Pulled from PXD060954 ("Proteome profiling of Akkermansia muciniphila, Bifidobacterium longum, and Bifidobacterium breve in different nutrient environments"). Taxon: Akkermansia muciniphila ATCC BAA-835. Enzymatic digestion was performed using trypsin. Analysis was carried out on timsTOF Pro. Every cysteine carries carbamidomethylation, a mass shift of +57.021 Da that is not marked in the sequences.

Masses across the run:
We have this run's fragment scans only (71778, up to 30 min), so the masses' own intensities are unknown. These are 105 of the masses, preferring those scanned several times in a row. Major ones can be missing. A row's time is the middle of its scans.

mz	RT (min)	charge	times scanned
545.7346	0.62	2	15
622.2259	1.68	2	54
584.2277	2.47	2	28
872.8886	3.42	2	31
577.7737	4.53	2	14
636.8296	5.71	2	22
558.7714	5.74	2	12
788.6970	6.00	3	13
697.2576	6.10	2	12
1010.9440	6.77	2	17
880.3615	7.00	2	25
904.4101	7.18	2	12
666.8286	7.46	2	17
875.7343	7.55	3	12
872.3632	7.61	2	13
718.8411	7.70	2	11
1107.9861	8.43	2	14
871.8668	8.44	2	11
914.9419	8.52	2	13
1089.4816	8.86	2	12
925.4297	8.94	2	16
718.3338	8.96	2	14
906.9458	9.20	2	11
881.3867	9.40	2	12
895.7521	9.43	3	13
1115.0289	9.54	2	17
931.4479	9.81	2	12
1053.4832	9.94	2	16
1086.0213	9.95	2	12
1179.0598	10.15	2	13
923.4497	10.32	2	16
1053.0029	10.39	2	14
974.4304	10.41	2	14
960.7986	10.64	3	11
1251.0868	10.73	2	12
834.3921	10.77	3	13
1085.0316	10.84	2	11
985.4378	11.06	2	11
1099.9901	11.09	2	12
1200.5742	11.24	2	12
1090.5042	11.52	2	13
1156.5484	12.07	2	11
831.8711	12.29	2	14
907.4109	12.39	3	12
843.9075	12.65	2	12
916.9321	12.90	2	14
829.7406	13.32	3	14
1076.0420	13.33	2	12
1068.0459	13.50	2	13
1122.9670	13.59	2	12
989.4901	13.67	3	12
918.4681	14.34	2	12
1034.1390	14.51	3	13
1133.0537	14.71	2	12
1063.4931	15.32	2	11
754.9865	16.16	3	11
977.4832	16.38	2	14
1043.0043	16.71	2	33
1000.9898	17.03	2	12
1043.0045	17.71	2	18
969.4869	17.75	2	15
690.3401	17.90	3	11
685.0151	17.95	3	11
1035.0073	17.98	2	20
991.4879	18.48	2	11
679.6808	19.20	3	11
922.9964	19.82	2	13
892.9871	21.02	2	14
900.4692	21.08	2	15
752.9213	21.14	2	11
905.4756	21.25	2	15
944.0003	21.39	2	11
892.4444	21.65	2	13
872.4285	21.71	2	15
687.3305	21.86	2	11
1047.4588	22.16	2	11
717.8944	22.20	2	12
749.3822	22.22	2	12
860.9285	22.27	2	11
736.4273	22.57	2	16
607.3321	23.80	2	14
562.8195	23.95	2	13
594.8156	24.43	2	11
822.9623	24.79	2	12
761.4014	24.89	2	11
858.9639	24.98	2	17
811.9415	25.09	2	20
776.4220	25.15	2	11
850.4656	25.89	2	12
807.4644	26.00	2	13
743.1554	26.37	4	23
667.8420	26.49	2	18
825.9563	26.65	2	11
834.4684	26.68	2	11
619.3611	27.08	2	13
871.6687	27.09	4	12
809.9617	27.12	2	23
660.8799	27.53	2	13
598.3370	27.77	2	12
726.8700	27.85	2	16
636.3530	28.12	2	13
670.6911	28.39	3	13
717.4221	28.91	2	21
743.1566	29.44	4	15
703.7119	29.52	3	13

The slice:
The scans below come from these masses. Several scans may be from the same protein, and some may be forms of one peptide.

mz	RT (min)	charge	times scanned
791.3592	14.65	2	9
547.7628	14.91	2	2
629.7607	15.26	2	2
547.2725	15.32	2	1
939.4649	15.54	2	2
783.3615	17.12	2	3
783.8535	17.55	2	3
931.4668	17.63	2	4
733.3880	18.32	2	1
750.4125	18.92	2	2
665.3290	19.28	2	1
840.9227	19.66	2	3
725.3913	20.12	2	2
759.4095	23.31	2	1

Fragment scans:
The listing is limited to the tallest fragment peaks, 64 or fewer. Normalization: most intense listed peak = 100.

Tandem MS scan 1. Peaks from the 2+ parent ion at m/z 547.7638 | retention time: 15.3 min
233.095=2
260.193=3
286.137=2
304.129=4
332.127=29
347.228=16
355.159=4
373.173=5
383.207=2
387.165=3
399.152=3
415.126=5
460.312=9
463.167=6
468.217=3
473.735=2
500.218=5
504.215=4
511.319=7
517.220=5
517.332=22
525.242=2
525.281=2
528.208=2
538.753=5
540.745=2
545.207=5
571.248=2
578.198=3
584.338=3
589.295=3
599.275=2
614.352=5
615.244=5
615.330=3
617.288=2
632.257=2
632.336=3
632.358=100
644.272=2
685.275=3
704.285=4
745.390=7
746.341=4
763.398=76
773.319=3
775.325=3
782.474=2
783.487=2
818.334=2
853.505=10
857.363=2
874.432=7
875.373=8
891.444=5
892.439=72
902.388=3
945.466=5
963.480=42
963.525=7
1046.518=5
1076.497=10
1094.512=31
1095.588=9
Candidate peptides: {"MAEMN(deam)GISLK": "near certain, 99%"}
Matched peaks: 260.193 (y2+) | 347.228 (y3+) | 460.312 (y4+) | 517.332 (y5+) | 632.358 (y6+) | 763.398 (y7+) | 892.439 (y8+) | 963.480 (y9+) | 332.127 (b3+) | 463.167 (b4+) | 578.198 (b5+) | 614.352 (y6-H2O+) | 615.330 (y6-NH3+) | 745.390 (y7-H2O+) | 874.432 (y8-H2O+) | 945.466 (y9-H2O+) | 473.735 (y9-NH3++) | 304.129 (a3+) | 538.753 (prec-H2O++) | 1094.512 (prec+) | 286.137 (internal N(deam)GI) | 373.173 (internal N(deam)GIS)

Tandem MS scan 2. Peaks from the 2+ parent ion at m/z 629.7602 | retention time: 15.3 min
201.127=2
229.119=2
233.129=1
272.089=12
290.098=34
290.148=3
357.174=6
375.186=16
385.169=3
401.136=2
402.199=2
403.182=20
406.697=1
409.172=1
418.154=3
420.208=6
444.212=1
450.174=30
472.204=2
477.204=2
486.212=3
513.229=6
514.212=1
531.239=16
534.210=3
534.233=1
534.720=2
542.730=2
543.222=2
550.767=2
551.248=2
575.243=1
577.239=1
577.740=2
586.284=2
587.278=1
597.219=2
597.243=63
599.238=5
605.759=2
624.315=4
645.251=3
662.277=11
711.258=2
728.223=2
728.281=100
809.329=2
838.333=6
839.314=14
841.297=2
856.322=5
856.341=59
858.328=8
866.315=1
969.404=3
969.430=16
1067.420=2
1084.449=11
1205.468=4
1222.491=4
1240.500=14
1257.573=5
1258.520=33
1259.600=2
Candidate peptides: {"SSDLQMFCDR": "near certain, 99%"}
Matched peaks: 290.148 (y2+) | 450.174 (y3+) | 597.243 (y4+) | 728.281 (y5+) | 856.341 (y6+) | 969.430 (y7+) | 1084.449 (y8+) | 542.730 (y8++) | 290.098 (b3+) | 403.182 (b4+) | 531.239 (b5+) | 662.277 (b6+) | 711.258 (y5-NH3+) | 838.333 (y6-H2O+) | 839.314 (y6-NH3+) | 1067.420 (y8-NH3+) | 534.210 (y8-NH3++) | 577.239 (y9-H2O++) | 577.740 (y9-NH3++) | 272.089 (b3-H2O+) | 385.169 (b4-H2O+) | 513.229 (b5-H2O+) | 514.212 (b5-NH3+) | 645.251 (b6-NH3+) | 375.186 (a4+) | 1258.520 (prec+) | 229.119 (internal DL) | 357.174 (internal DLQ)

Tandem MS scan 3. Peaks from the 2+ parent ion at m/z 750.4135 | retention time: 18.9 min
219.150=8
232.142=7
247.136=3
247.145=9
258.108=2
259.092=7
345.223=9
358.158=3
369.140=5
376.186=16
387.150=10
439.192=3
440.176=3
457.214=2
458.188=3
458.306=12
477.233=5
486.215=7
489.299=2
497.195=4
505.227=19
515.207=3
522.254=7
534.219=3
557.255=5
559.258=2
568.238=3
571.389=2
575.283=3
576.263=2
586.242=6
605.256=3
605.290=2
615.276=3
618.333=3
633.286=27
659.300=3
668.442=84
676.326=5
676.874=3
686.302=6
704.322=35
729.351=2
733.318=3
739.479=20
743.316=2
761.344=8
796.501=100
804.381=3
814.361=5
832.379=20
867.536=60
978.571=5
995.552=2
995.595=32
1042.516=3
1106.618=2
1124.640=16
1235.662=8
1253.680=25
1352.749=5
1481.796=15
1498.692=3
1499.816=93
Candidate peptides: {"FVEEQAGAPILLGR": "near certain, 99%"}
Matched peaks: 232.142 (y2+) | 345.223 (y3+) | 458.306 (y4+) | 571.389 (y5+) | 668.442 (y6+) | 739.479 (y7+) | 796.501 (y8+) | 867.536 (y9+) | 995.595 (y10+) | 1124.640 (y11+) | 1253.680 (y12+) | 1352.749 (y13+) | 676.874 (y13++) | 247.145 (b2+) | 376.186 (b3+) | 505.227 (b4+) | 633.286 (b5+) | 704.322 (b6+) | 761.344 (b7+) | 832.379 (b8+) | 1042.516 (b10+) | 978.571 (y10-NH3+) | 1106.618 (y11-H2O+) | 1235.662 (y12-H2O+) | 618.333 (y12-H2O++) | 615.276 (b5-H2O+) | 219.150 (a2+) | 477.233 (a4+) | 605.290 (a5+) | 676.326 (a6+) | 804.381 (a8+) | 1499.816 (prec+) | 258.108 (internal EQ) | 259.092 (internal EE) | 358.158 (internal VEE) | 369.140 (internal EEQ-H2O) | 387.150 (internal EEQ) | 458.188 (internal EEQA) | 486.215 (internal VEEQ)

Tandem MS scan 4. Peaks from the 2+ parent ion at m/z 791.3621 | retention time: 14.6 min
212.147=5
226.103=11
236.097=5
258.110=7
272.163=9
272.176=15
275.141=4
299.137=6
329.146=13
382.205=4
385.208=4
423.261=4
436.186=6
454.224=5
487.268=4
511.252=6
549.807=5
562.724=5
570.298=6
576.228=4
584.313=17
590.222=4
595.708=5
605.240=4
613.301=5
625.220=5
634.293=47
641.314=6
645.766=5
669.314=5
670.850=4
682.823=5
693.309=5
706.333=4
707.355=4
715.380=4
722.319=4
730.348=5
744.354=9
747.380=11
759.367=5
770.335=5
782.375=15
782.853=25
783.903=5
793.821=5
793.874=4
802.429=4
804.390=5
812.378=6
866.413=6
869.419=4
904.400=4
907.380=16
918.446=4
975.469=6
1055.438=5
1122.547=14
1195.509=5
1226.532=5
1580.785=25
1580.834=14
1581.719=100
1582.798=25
Candidate peptides: {"AEQMFGNGLPM(ox)NTR": "near certain, 99%"}
Matched peaks: 634.293 (y5+) | 747.380 (y6+) | 804.390 (y7+) | 918.446 (y8+) | 975.469 (y9+) | 1122.547 (y10+) | 329.146 (b3+) | 570.298 (y5-CH4SO+) | 730.348 (y6-NH3+) | 590.222 (b5-NH3+) | 759.367 (prec-CH4SO++) | 782.853 (prec-NH3++) | 1581.719 (prec+) | 382.205 (internal NGLP)

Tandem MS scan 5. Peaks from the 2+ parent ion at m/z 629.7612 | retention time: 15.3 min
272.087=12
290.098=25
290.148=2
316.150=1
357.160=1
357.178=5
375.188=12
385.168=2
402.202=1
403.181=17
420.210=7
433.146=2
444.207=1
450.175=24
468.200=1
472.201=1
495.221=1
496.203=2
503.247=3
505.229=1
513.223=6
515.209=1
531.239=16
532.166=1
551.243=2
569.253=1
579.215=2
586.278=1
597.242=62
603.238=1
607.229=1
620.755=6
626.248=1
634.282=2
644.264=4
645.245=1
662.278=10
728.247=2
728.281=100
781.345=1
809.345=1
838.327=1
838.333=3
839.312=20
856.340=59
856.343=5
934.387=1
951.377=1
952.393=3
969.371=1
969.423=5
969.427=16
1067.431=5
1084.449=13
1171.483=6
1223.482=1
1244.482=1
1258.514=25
Same precursor as scan 2 and at about the same time. Recurring here: that scan's b6+, y2+, y3+, y4+, y5+, y6+, y7+ and y8+.
Candidate peptides: {"SSDLQMFCDR": "near certain, 99%"}
Matched peaks: 290.148 (y2+) | 450.175 (y3+) | 597.242 (y4+) | 728.281 (y5+) | 856.343 (y6+) | 969.427 (y7+) | 1084.449 (y8+) | 1171.483 (y9+) | 290.098 (b3+) | 403.181 (b4+) | 531.239 (b5+) | 662.278 (b6+) | 809.345 (b7+) | 969.371 (b8+) | 433.146 (y3-NH3+) | 838.333 (y6-H2O+) | 839.312 (y6-NH3+) | 952.393 (y7-NH3+) | 1067.431 (y8-NH3+) | 272.087 (b3-H2O+) | 385.168 (b4-H2O+) | 513.223 (b5-H2O+) | 644.264 (b6-H2O+) | 645.245 (b6-NH3+) | 375.188 (a4+) | 503.247 (a5+) | 634.282 (a6+) | 620.755 (prec-H2O++) | 1258.514 (prec+) | 316.150 (internal SDL) | 357.178 (internal DLQ) | 444.207 (internal SDLQ)

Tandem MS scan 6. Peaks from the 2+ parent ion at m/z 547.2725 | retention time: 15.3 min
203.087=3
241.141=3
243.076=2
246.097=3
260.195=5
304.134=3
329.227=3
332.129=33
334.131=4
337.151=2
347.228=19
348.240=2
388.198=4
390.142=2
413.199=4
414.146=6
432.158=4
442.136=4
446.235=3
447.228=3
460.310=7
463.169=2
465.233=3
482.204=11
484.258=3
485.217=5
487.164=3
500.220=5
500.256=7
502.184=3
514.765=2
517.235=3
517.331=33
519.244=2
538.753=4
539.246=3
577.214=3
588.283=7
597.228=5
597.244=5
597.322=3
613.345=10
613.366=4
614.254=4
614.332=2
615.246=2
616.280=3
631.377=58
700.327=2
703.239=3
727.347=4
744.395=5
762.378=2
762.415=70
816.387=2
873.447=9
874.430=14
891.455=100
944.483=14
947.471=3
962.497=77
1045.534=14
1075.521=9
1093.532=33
Relative to scan 1, the neutral mass is about 0.98 Da lighter. Recurring here: scan 1's b3+, b4+, y2+, y3+, y4+ and y5+. Moved by the same mass: scan 1's b5+ to 577.214, y6+ to 631.377, y7+ to 762.415, y8+ to 891.455, y9+ to 962.497.
Candidate peptides: {"MAEMNGISLK": "near certain, 99%"}
Matched peaks: 260.195 (y2+) | 347.228 (y3+) | 460.310 (y4+) | 517.331 (y5+) | 631.377 (y6+) | 762.415 (y7+) | 891.455 (y8+) | 446.235 (y8++) | 962.497 (y9+) | 203.087 (b2+) | 332.129 (b3+) | 463.169 (b4+) | 577.214 (b5+) | 613.366 (y6-H2O+) | 744.395 (y7-H2O+) | 873.447 (y8-H2O+) | 874.430 (y8-NH3+) | 944.483 (y9-H2O+) | 304.134 (a3+) | 538.753 (prec-NH3++) | 1093.532 (prec+)

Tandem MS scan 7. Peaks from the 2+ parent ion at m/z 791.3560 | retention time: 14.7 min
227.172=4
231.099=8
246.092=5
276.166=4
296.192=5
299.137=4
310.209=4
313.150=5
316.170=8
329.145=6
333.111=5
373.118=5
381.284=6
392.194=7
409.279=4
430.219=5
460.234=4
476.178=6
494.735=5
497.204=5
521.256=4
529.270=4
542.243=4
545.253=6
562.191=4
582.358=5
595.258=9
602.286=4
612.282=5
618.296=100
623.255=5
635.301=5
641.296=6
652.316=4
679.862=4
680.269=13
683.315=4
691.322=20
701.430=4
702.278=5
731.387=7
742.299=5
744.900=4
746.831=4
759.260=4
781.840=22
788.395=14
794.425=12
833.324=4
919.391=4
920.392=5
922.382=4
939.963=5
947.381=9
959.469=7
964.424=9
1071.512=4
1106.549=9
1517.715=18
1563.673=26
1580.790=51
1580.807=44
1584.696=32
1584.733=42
Candidate peptides: {"AEQM(ox)FGNGLPMNTR": "near certain, 99%"}
Matched peaks: 276.166 (y2+) | 521.256 (y4+) | 618.296 (y5+) | 731.387 (y6+) | 788.395 (y7+) | 959.469 (y9+) | 1106.549 (y10+) | 691.322 (y12++) | 329.145 (b3+) | 476.178 (b4+) | 623.255 (b5+) | 680.269 (b6+) | 964.424 (b9+) | 545.253 (y10-NH3++) | 746.831 (y13-H2O++) | 833.324 (b8-H2O+) | 947.381 (b9-NH3+) | 595.258 (a5+)

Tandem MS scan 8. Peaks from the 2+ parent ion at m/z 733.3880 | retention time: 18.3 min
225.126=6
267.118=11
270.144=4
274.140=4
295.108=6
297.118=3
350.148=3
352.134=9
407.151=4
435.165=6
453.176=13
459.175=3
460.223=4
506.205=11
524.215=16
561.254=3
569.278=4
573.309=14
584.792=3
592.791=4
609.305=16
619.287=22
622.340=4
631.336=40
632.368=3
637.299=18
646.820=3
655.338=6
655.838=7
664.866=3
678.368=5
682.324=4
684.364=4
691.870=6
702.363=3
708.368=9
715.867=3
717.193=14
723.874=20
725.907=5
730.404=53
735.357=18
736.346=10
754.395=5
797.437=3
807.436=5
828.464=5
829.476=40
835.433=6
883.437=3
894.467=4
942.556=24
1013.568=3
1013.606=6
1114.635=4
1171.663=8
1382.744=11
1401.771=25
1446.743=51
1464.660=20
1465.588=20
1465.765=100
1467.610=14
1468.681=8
Candidate peptides: {"M(ox)FGTALVVGNEAIK": "near certain, 99%"}
Matched peaks: 631.336 (y6+) | 730.404 (y7+) | 829.476 (y8+) | 942.556 (y9+) | 1013.606 (y10+) | 1114.635 (y11+) | 1171.663 (y12+) | 295.108 (b2+) | 352.134 (b3+) | 453.176 (b4+) | 524.215 (b5+) | 637.299 (b6+) | 835.433 (b8+) | 435.165 (b4-H2O+) | 506.205 (b5-H2O+) | 619.287 (b6-H2O+) | 267.118 (a2+) | 609.305 (a6+) | 807.436 (a8+) | 1465.765 (prec+)

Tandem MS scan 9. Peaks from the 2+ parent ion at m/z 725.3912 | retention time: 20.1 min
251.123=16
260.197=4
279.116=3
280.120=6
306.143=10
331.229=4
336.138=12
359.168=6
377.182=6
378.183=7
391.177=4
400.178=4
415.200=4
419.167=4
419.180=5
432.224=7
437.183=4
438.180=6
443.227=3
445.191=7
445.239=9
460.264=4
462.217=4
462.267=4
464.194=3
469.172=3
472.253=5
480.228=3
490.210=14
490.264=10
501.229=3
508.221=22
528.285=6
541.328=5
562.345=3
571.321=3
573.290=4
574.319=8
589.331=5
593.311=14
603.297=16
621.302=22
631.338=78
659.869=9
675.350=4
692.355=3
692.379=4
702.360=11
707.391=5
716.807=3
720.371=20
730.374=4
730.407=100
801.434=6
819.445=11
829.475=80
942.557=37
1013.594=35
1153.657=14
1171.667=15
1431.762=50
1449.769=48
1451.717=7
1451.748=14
Compared with scan 8, this peptide measures about 15.99 Da lighter. Recurring here: scan 8's y6+, y7+, y8+, y9+, y10+ and y12+. Moved by the same mass: scan 8's b2+ to 279.116, b3+ to 336.138, b4+ to 437.183, b5+ to 508.221, b6+ to 621.302.
Candidate peptides: {"MFGTALVVGNEAIK": "near certain, 99%"}
Matched peaks: 260.197 (y2+) | 331.229 (y3+) | 574.319 (y5+) | 631.338 (y6+) | 730.407 (y7+) | 829.475 (y8+) | 942.557 (y9+) | 1013.594 (y10+) | 1171.667 (y12+) | 659.869 (y13++) | 279.116 (b2+) | 336.138 (b3+) | 437.183 (b4+) | 508.221 (b5+) | 621.302 (b6+) | 720.371 (b7+) | 819.445 (b8+) | 1153.657 (y12-H2O+) | 419.180 (b4-H2O+) | 490.210 (b5-H2O+) | 603.297 (b6-H2O+) | 702.360 (b7-H2O+) | 801.434 (b8-H2O+) | 251.123 (a2+) | 480.228 (a5+) | 593.311 (a6+) | 692.379 (a7+) | 1449.769 (prec+) | 306.143 (internal FGT) | 377.182 (internal FGTA) | 400.178 (internal VGNE)

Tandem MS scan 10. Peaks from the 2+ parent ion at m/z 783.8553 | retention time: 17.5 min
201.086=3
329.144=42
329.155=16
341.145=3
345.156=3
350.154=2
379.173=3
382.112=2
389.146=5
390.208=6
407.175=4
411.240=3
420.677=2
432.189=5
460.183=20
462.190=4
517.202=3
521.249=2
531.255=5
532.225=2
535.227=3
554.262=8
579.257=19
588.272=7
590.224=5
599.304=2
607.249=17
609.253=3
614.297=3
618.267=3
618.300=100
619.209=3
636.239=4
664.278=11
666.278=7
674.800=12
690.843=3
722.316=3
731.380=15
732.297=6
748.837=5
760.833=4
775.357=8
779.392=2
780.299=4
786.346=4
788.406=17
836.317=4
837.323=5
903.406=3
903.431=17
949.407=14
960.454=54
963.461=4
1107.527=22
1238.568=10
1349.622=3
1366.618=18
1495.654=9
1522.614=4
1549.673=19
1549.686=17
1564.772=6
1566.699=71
Compared with scan 7, the neutral mass is about 15.00 Da lighter. Shared peaks include scan 7's b3+, y4+, y5+, y6+ and y7+. Shifted by that mass: that scan's b9+ to 949.407.
Candidate peptides: {"AEQMFGN(deam)GLPMNTR": "near certain, 99%"}
Matched peaks: 390.208 (y3+) | 521.249 (y4+) | 618.300 (y5+) | 731.380 (y6+) | 788.406 (y7+) | 903.431 (y8+) | 960.454 (y9+) | 1107.527 (y10+) | 554.262 (y10++) | 1238.568 (y11+) | 1366.618 (y12+) | 1495.654 (y13+) | 201.086 (b2+) | 329.144 (b3+) | 460.183 (b4+) | 607.249 (b5+) | 664.278 (b6+) | 836.317 (b8+) | 949.407 (b9+) | 674.800 (y12-H2O++) | 590.224 (b5-NH3+) | 432.189 (a4+) | 579.257 (a5+) | 1566.699 (prec+) | 389.146 (internal EQM) | 407.175 (internal QMF)

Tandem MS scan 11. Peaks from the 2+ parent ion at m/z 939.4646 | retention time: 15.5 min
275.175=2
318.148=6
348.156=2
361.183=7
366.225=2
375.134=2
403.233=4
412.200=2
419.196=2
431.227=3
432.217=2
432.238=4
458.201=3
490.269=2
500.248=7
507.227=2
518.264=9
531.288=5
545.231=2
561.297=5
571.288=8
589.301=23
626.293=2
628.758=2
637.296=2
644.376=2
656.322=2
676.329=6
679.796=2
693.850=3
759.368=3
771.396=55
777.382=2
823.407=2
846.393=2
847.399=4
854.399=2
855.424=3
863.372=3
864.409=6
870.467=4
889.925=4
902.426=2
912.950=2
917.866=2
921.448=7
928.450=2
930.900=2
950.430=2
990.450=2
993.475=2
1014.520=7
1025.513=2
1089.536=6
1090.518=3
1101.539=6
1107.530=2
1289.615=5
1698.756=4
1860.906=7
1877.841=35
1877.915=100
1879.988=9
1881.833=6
Candidate peptides: {"VAM(ox)LSASTSGSVPELAADR": "near certain, 99%"}
Matched peaks: 361.183 (y3+) | 432.217 (y4+) | 771.396 (y7+) | 870.467 (y8+) | 1014.520 (y10+) | 1101.539 (y11+) | 1289.615 (y13+) | 854.399 (y17++) | 889.925 (y18++) | 318.148 (b3+) | 431.227 (b4+) | 518.264 (b5+) | 589.301 (b6+) | 676.329 (b7+) | 777.382 (b8+) | 864.409 (b9+) | 921.448 (b10+) | 1107.530 (b12+) | 500.248 (b5-H2O+) | 571.288 (b6-H2O+) | 759.368 (b8-H2O+) | 846.393 (b9-H2O+) | 990.450 (b11-H2O+) | 1089.536 (b12-H2O+) | 403.233 (a4+) | 490.269 (a5+) | 1877.915 (prec+) | 348.156 (internal M(ox)LS) | 419.196 (internal AM(ox)LS)

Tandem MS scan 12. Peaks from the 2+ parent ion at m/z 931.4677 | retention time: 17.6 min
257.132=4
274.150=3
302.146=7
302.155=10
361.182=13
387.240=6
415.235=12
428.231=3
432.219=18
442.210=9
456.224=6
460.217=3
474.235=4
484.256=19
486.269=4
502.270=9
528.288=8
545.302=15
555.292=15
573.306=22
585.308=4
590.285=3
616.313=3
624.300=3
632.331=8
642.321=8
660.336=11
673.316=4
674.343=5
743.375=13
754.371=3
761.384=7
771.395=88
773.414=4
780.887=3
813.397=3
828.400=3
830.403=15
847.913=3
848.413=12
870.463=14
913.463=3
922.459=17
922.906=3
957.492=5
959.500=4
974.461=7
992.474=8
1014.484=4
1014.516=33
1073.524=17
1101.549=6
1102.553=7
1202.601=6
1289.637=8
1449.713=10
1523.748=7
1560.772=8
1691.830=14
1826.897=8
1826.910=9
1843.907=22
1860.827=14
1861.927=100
Relative to scan 11, the neutral mass is about 15.99 Da lighter. Shared peaks include scan 11's y3+, y4+, y7+, y8+, y10+, y11+ and y13+. Moved by the same mass: scan 11's b3+ to 302.155, b4+ to 415.235, b5+ to 502.270, b6+ to 573.306, b7+ to 660.336.
Candidate peptides: {"VAMLSASTSGSVPELAADR": "near certain, 99%"}
Matched peaks: 361.182 (y3+) | 432.219 (y4+) | 545.302 (y5+) | 674.343 (y6+) | 771.395 (y7+) | 870.463 (y8+) | 957.492 (y9+) | 1014.516 (y10+) | 1101.549 (y11+) | 1202.601 (y12+) | 1289.637 (y13+) | 1560.772 (y16+) | 780.887 (y16++) | 1691.830 (y17+) | 302.155 (b3+) | 415.235 (b4+) | 502.270 (b5+) | 573.306 (b6+) | 660.336 (b7+) | 761.384 (b8+) | 848.413 (b9+) | 992.474 (b11+) | 754.371 (y7-NH3+) | 484.256 (b5-H2O+) | 555.292 (b6-H2O+) | 642.321 (b7-H2O+) | 743.375 (b8-H2O+) | 830.403 (b9-H2O+) | 974.461 (b11-H2O+) | 1073.524 (b12-H2O+) | 387.240 (a4+) | 922.459 (prec-H2O++) | 1861.927 (prec+) | 1102.553 (y11+ 13C)

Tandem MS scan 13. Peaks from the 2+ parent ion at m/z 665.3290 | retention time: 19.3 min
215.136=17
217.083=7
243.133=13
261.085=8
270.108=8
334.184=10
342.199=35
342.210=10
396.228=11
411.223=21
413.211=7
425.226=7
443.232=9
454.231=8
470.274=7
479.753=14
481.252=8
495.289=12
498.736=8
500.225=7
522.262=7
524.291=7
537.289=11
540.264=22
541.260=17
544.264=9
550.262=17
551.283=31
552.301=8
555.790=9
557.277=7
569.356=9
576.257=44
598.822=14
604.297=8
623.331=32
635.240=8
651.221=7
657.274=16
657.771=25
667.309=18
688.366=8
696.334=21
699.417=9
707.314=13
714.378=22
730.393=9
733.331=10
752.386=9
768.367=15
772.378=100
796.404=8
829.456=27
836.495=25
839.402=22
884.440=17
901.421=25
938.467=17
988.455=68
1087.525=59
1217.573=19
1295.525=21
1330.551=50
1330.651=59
Candidate peptides: {"EIVSEPVHFAAM": "very likely, 85%"}
Matched peaks: 576.257 (y5+) | 772.378 (y7+) | 901.421 (y8+) | 988.455 (y9+) | 1087.525 (y10+) | 544.264 (y10++) | 243.133 (b2+) | 342.199 (b3+) | 411.223 (b4-H2O+) | 540.264 (b5-H2O+) | 215.136 (a2+) | 334.184 (internal PVH) | 481.252 (internal PVHF) | 623.331 (internal PVHFAA)

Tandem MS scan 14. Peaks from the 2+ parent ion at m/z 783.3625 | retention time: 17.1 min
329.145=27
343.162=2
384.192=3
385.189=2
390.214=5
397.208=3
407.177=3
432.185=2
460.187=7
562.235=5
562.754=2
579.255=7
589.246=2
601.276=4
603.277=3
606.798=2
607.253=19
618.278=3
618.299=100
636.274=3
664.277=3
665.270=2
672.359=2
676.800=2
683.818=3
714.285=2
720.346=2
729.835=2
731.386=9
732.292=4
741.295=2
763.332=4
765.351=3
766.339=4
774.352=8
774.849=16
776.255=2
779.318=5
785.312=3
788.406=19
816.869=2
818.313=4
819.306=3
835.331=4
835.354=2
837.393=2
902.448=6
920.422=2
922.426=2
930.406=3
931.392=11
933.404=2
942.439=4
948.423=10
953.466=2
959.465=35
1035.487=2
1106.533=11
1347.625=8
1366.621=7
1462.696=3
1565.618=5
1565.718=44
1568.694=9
Compared with scan 10, the neutral mass is about 0.99 Da lighter. The peaks in common include that scan's b3+, b4+, b5+, b6+, y3+, y5+, y6+ and y7+. Moved by the same mass: scan 10's b8+ to 835.331, b9+ to 948.423, y8+ to 902.448, y9+ to 959.465, y10+ to 1106.533.
Candidate peptides: {"AEQMFGNGLPMNTR": "near certain, 99%"}
Matched peaks: 390.214 (y3+) | 618.299 (y5+) | 731.386 (y6+) | 788.406 (y7+) | 902.448 (y8+) | 959.465 (y9+) | 1106.533 (y10+) | 329.145 (b3+) | 460.187 (b4+) | 607.253 (b5+) | 664.277 (b6+) | 835.331 (b8+) | 948.423 (b9+) | 601.276 (y5-NH3+) | 942.439 (y9-NH3+) | 1347.625 (y12-H2O+) | 589.246 (b5-H2O+) | 818.313 (b8-NH3+) | 930.406 (b9-H2O+) | 931.392 (b9-NH3+) | 579.255 (a5+) | 920.422 (a9+) | 774.352 (prec-H2O++) | 774.849 (prec-NH3++) | 1565.718 (prec+)

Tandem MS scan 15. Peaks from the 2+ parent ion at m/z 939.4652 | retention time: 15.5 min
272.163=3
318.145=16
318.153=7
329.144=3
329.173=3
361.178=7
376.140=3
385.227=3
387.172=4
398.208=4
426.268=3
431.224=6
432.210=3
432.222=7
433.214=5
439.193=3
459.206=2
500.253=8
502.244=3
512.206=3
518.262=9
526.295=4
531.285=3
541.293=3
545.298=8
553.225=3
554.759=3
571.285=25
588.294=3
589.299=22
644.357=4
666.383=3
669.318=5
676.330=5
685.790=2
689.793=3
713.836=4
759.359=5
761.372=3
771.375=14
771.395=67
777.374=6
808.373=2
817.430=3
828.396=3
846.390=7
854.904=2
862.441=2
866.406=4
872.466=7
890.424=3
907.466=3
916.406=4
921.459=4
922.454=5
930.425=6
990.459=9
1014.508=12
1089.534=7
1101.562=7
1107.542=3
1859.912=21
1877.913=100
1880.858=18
Same precursor as scan 11 and at about the same time. Recurring here: scan 11's b7+, b8+, b12+, y3+, y4+, y7+, y10+ and y11+.
Candidate peptides: {"VAM(ox)LSASTSGSVPELAADR": "near certain, 99%"}
Matched peaks: 361.178 (y3+) | 432.222 (y4+) | 545.298 (y5+) | 771.395 (y7+) | 1014.508 (y10+) | 1101.562 (y11+) | 318.145 (b3+) | 431.224 (b4+) | 518.262 (b5+) | 589.299 (b6+) | 676.330 (b7+) | 777.374 (b8+) | 1107.542 (b12+) | 500.253 (b5-H2O+) | 571.285 (b6-H2O+) | 759.359 (b8-H2O+) | 846.390 (b9-H2O+) | 990.459 (b11-H2O+) | 1089.534 (b12-H2O+) | 907.466 (prec-CH4SO++) | 1877.913 (prec+)

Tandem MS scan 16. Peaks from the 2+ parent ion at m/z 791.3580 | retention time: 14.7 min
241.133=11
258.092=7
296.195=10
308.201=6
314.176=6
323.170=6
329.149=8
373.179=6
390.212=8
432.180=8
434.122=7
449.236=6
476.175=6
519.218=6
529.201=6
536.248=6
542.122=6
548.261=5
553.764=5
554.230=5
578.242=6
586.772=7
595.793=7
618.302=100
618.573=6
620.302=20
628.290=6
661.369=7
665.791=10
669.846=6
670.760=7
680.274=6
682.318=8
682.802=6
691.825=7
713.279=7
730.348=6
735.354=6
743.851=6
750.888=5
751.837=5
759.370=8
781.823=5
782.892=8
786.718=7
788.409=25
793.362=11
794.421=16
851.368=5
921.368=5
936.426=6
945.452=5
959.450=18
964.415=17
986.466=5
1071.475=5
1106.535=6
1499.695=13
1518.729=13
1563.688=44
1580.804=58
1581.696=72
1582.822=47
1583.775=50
Same precursor as scan 7 and at about the same time. Recurring here: scan 7's b3+, b4+, b6+, b9+, y5+, y7+ and y10+.
Candidate peptides: {"AEQM(ox)FGNGLPMNTR": "very likely, 90%"}
Matched peaks: 390.212 (y3+) | 618.302 (y5+) | 788.409 (y7+) | 1106.535 (y10+) | 553.764 (y10++) | 329.149 (b3+) | 476.175 (b4+) | 680.274 (b6+) | 964.415 (b9+) | 373.179 (y3-NH3+) | 682.318 (y12-H2O++) | 682.802 (y12-NH3++) | 936.426 (a9+)

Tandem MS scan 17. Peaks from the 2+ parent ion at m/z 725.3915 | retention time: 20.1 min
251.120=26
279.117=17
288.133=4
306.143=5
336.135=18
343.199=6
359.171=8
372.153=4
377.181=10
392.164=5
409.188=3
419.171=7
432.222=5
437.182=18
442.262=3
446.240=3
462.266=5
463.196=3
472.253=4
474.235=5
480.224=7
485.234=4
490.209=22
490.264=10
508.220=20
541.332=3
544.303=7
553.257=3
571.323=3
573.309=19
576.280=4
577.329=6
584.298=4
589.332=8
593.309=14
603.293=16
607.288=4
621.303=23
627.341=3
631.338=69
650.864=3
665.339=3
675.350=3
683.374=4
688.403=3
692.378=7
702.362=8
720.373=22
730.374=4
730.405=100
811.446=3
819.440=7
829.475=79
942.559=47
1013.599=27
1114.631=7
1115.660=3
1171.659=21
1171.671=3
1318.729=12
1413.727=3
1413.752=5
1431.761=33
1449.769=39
Same precursor as scan 9 and at about the same time. Recurring here: scan 9's b7+, b8+, y6+, y7+, y8+, y9+, y10+ and y12+.
Candidate peptides: {"MFGTALVVGNEAIK": "near certain, 99%"}
Matched peaks: 631.338 (y6+) | 730.405 (y7+) | 829.475 (y8+) | 942.559 (y9+) | 1013.599 (y10+) | 1114.631 (y11+) | 1171.671 (y12+) | 1318.729 (y13+) | 279.117 (b2+) | 336.135 (b3+) | 437.182 (b4+) | 508.220 (b5+) | 621.303 (b6+) | 720.373 (b7+) | 819.440 (b8+) | 442.262 (y4-H2O+) | 577.329 (y12-H2O++) | 650.864 (y13-H2O++) | 419.171 (b4-H2O+) | 490.209 (b5-H2O+) | 603.293 (b6-H2O+) | 702.362 (b7-H2O+) | 251.120 (a2+) | 409.188 (a4+) | 480.224 (a5+) | 593.309 (a6+) | 692.378 (a7+) | 1449.769 (prec+) | 288.133 (internal FGT-H2O) | 306.143 (internal FGT) | 343.199 (internal GTAL) | 372.153 (internal GNEA) | 377.181 (internal FGTA)

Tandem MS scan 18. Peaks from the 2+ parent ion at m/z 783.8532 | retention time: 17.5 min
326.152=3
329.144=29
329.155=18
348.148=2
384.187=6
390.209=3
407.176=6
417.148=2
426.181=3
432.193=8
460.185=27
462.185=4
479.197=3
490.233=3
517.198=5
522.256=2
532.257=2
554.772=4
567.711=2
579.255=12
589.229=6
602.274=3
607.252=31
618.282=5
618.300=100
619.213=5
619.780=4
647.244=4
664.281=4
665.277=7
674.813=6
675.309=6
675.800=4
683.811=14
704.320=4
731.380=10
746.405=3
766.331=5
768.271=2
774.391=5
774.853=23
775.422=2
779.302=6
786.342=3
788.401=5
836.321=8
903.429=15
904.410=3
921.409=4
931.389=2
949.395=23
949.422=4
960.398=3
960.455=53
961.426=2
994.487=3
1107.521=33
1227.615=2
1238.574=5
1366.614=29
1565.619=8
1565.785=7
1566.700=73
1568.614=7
Same precursor as scan 10 and at about the same time. Shared peaks include scan 10's y5+, y6+, y7+, y8+, y9+, y10+, y11+ and y12+.
Candidate peptides: {"AEQMFGN(deam)GLPMNTR": "near certain, 99%"}
Matched peaks: 390.209 (y3+) | 618.300 (y5+) | 731.380 (y6+) | 788.401 (y7+) | 903.429 (y8+) | 960.455 (y9+) | 1107.521 (y10+) | 1238.574 (y11+) | 619.780 (y11++) | 1366.614 (y12+) | 683.811 (y12++) | 329.144 (b3+) | 460.185 (b4+) | 607.252 (b5+) | 664.281 (b6+) | 779.302 (b7+) | 836.321 (b8+) | 949.422 (b9+) | 674.813 (y12-H2O++) | 675.309 (y12-NH3++) | 647.244 (b6-NH3+) | 931.389 (b9-H2O+) | 432.193 (a4+) | 579.255 (a5+) | 921.409 (a9+) | 774.853 (prec-H2O++) | 1566.700 (prec+) | 407.176 (internal QMF)

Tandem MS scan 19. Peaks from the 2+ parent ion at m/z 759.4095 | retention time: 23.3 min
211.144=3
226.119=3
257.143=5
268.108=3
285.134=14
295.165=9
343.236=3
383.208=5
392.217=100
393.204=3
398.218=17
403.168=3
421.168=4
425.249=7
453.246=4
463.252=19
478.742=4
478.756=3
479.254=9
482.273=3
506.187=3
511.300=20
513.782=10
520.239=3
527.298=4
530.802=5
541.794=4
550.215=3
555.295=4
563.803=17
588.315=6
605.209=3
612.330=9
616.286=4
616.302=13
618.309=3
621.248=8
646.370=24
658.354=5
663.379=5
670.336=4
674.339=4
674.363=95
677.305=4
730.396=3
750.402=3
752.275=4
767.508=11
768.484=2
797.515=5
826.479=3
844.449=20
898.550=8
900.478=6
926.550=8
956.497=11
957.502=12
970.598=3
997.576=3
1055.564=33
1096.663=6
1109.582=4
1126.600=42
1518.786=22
Candidate peptides: {"FHLLYPQGVAPLY": "near certain, 99%"}
Matched peaks: 295.165 (y2+) | 392.217 (y3+) | 463.252 (y4+) | 844.449 (y8+) | 285.134 (b2+) | 398.218 (b3+) | 511.300 (b4+) | 674.363 (b5+) | 956.497 (b8+) | 478.756 (b8++) | 1055.564 (b9+) | 1126.600 (b10+) | 563.803 (b10++) | 612.330 (b11++) | 1109.582 (b10-NH3+) | 555.295 (b10-NH3++) | 646.370 (a5+) | 750.402 (prec-H2O++) | 211.144 (internal PL) | 226.119 (internal PQ) | 453.246 (internal PQGVA) | 527.298 (internal HLLY) | 957.502 (b8+ 13C)
Likely also present: DYAAVAELDIIPVK/2 at m/z 758.91, with 421.168 (b4+) | 520.239 (b5+) | 797.515 (y7+) | 926.550 (y8+) | 1096.663 (y10+)

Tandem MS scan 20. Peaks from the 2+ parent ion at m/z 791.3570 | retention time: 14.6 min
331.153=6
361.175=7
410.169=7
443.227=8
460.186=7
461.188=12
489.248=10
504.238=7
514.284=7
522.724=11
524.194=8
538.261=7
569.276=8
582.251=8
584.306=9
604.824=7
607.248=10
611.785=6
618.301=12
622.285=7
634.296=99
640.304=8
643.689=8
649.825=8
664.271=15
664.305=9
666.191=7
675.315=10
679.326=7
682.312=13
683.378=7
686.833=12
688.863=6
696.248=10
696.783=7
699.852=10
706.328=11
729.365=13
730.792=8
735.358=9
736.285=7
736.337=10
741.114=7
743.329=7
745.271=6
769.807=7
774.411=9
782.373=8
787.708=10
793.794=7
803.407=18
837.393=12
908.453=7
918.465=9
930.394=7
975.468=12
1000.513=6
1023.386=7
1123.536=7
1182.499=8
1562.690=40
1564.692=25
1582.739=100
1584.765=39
Compared with scan 14, the neutral mass is about 15.99 Da heavier. Recurring here: scan 14's b4+, b5+ and b6+. Moved by the same mass: that scan's y5+ to 634.296, y9+ to 975.468.
Candidate peptides: {"AEQMFGNGLPM(ox)NTR": "very likely, 90%"}
Matched peaks: 634.296 (y5+) | 975.468 (y9+) | 460.186 (b4+) | 607.248 (b5+) | 664.271 (b6+) | 683.378 (y6-CH4SO+) | 729.365 (y6-H2O+) | 682.312 (y12-H2O++)

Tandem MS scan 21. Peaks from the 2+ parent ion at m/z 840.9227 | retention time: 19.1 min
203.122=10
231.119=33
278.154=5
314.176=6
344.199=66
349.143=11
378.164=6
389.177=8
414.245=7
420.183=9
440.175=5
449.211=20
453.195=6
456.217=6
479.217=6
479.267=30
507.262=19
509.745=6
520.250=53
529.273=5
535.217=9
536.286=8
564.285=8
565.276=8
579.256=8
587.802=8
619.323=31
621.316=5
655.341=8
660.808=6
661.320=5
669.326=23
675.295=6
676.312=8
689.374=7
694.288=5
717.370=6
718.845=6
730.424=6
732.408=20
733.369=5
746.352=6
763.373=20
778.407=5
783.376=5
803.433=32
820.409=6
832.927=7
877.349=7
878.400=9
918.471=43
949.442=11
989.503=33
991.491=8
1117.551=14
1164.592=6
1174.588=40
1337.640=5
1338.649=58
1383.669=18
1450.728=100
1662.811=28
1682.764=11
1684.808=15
Candidate peptides: {"MVLYGQADAIVAGNMK": "near certain, 99%"}
Matched peaks: 278.154 (y2+) | 449.211 (y4+) | 520.250 (y5+) | 619.323 (y6+) | 732.408 (y7+) | 803.433 (y8+) | 918.471 (y9+) | 989.503 (y10+) | 1117.551 (y11+) | 1174.588 (y12+) | 587.802 (y12++) | 1337.640 (y13+) | 669.326 (y13++) | 1450.728 (y14+) | 231.119 (b2+) | 344.199 (b3+) | 507.262 (b4+) | 564.285 (b5+) | 763.373 (b7+) | 878.400 (b8+) | 949.442 (b9+) | 660.808 (y13-NH3++) | 717.370 (y14-NH3++) | 746.352 (b7-NH3+) | 203.122 (a2+) | 479.267 (a4+) | 536.286 (a5+) | 420.183 (internal YGQA)

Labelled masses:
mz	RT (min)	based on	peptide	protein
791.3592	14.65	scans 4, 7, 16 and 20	AEQM(ox)FGNGLPMNTR	Phosphate acetyltransferase (B2UKX7)
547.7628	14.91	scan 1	MAEMN(deam)GISLK	Phosphate acetyltransferase (B2UKX7)
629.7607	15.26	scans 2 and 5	SSDLQMFCDR	Phosphate acetyltransferase (B2UKX7)
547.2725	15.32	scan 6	MAEMNGISLK	Phosphate acetyltransferase (B2UKX7)
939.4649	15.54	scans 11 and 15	VAM(ox)LSASTSGSVPELAADR	Phosphate acetyltransferase (B2UKX7)
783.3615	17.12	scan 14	AEQMFGNGLPMNTR	Phosphate acetyltransferase (B2UKX7)
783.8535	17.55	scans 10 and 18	AEQMFGN(deam)GLPMNTR	Phosphate acetyltransferase (B2UKX7)
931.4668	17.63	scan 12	VAMLSASTSGSVPELAADR	Phosphate acetyltransferase (B2UKX7)
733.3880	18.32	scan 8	M(ox)FGTALVVGNEAIK	Phosphate acetyltransferase (B2UKX7)
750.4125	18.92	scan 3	FVEEQAGAPILLGR	Phosphate acetyltransferase (B2UKX7)
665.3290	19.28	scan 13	EIVSEPVHFAAM	Phosphate acetyltransferase (B2UKX7)
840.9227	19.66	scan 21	MVLYGQADAIVAGNMK	Phosphate acetyltransferase (B2UKX7)
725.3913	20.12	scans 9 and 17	MFGTALVVGNEAIK	Phosphate acetyltransferase (B2UKX7)
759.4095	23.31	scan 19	FHLLYPQGVAPLY	Phosphate acetyltransferase (B2UKX7)

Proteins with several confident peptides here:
- Scans 1, 2, 3, 4, 5, 6, 7, 8, 9, 10, 11, 12, 13, 14, 15, 16, 17, 18, 19, 20 and 21: 9 peptides of Phosphate acetyltransferase (Amuc_1428, B2UKX7). These scans cover residues 45-58, 65-74, 84-93, 97-138, 218-236 and 337-363 of its 363 residues.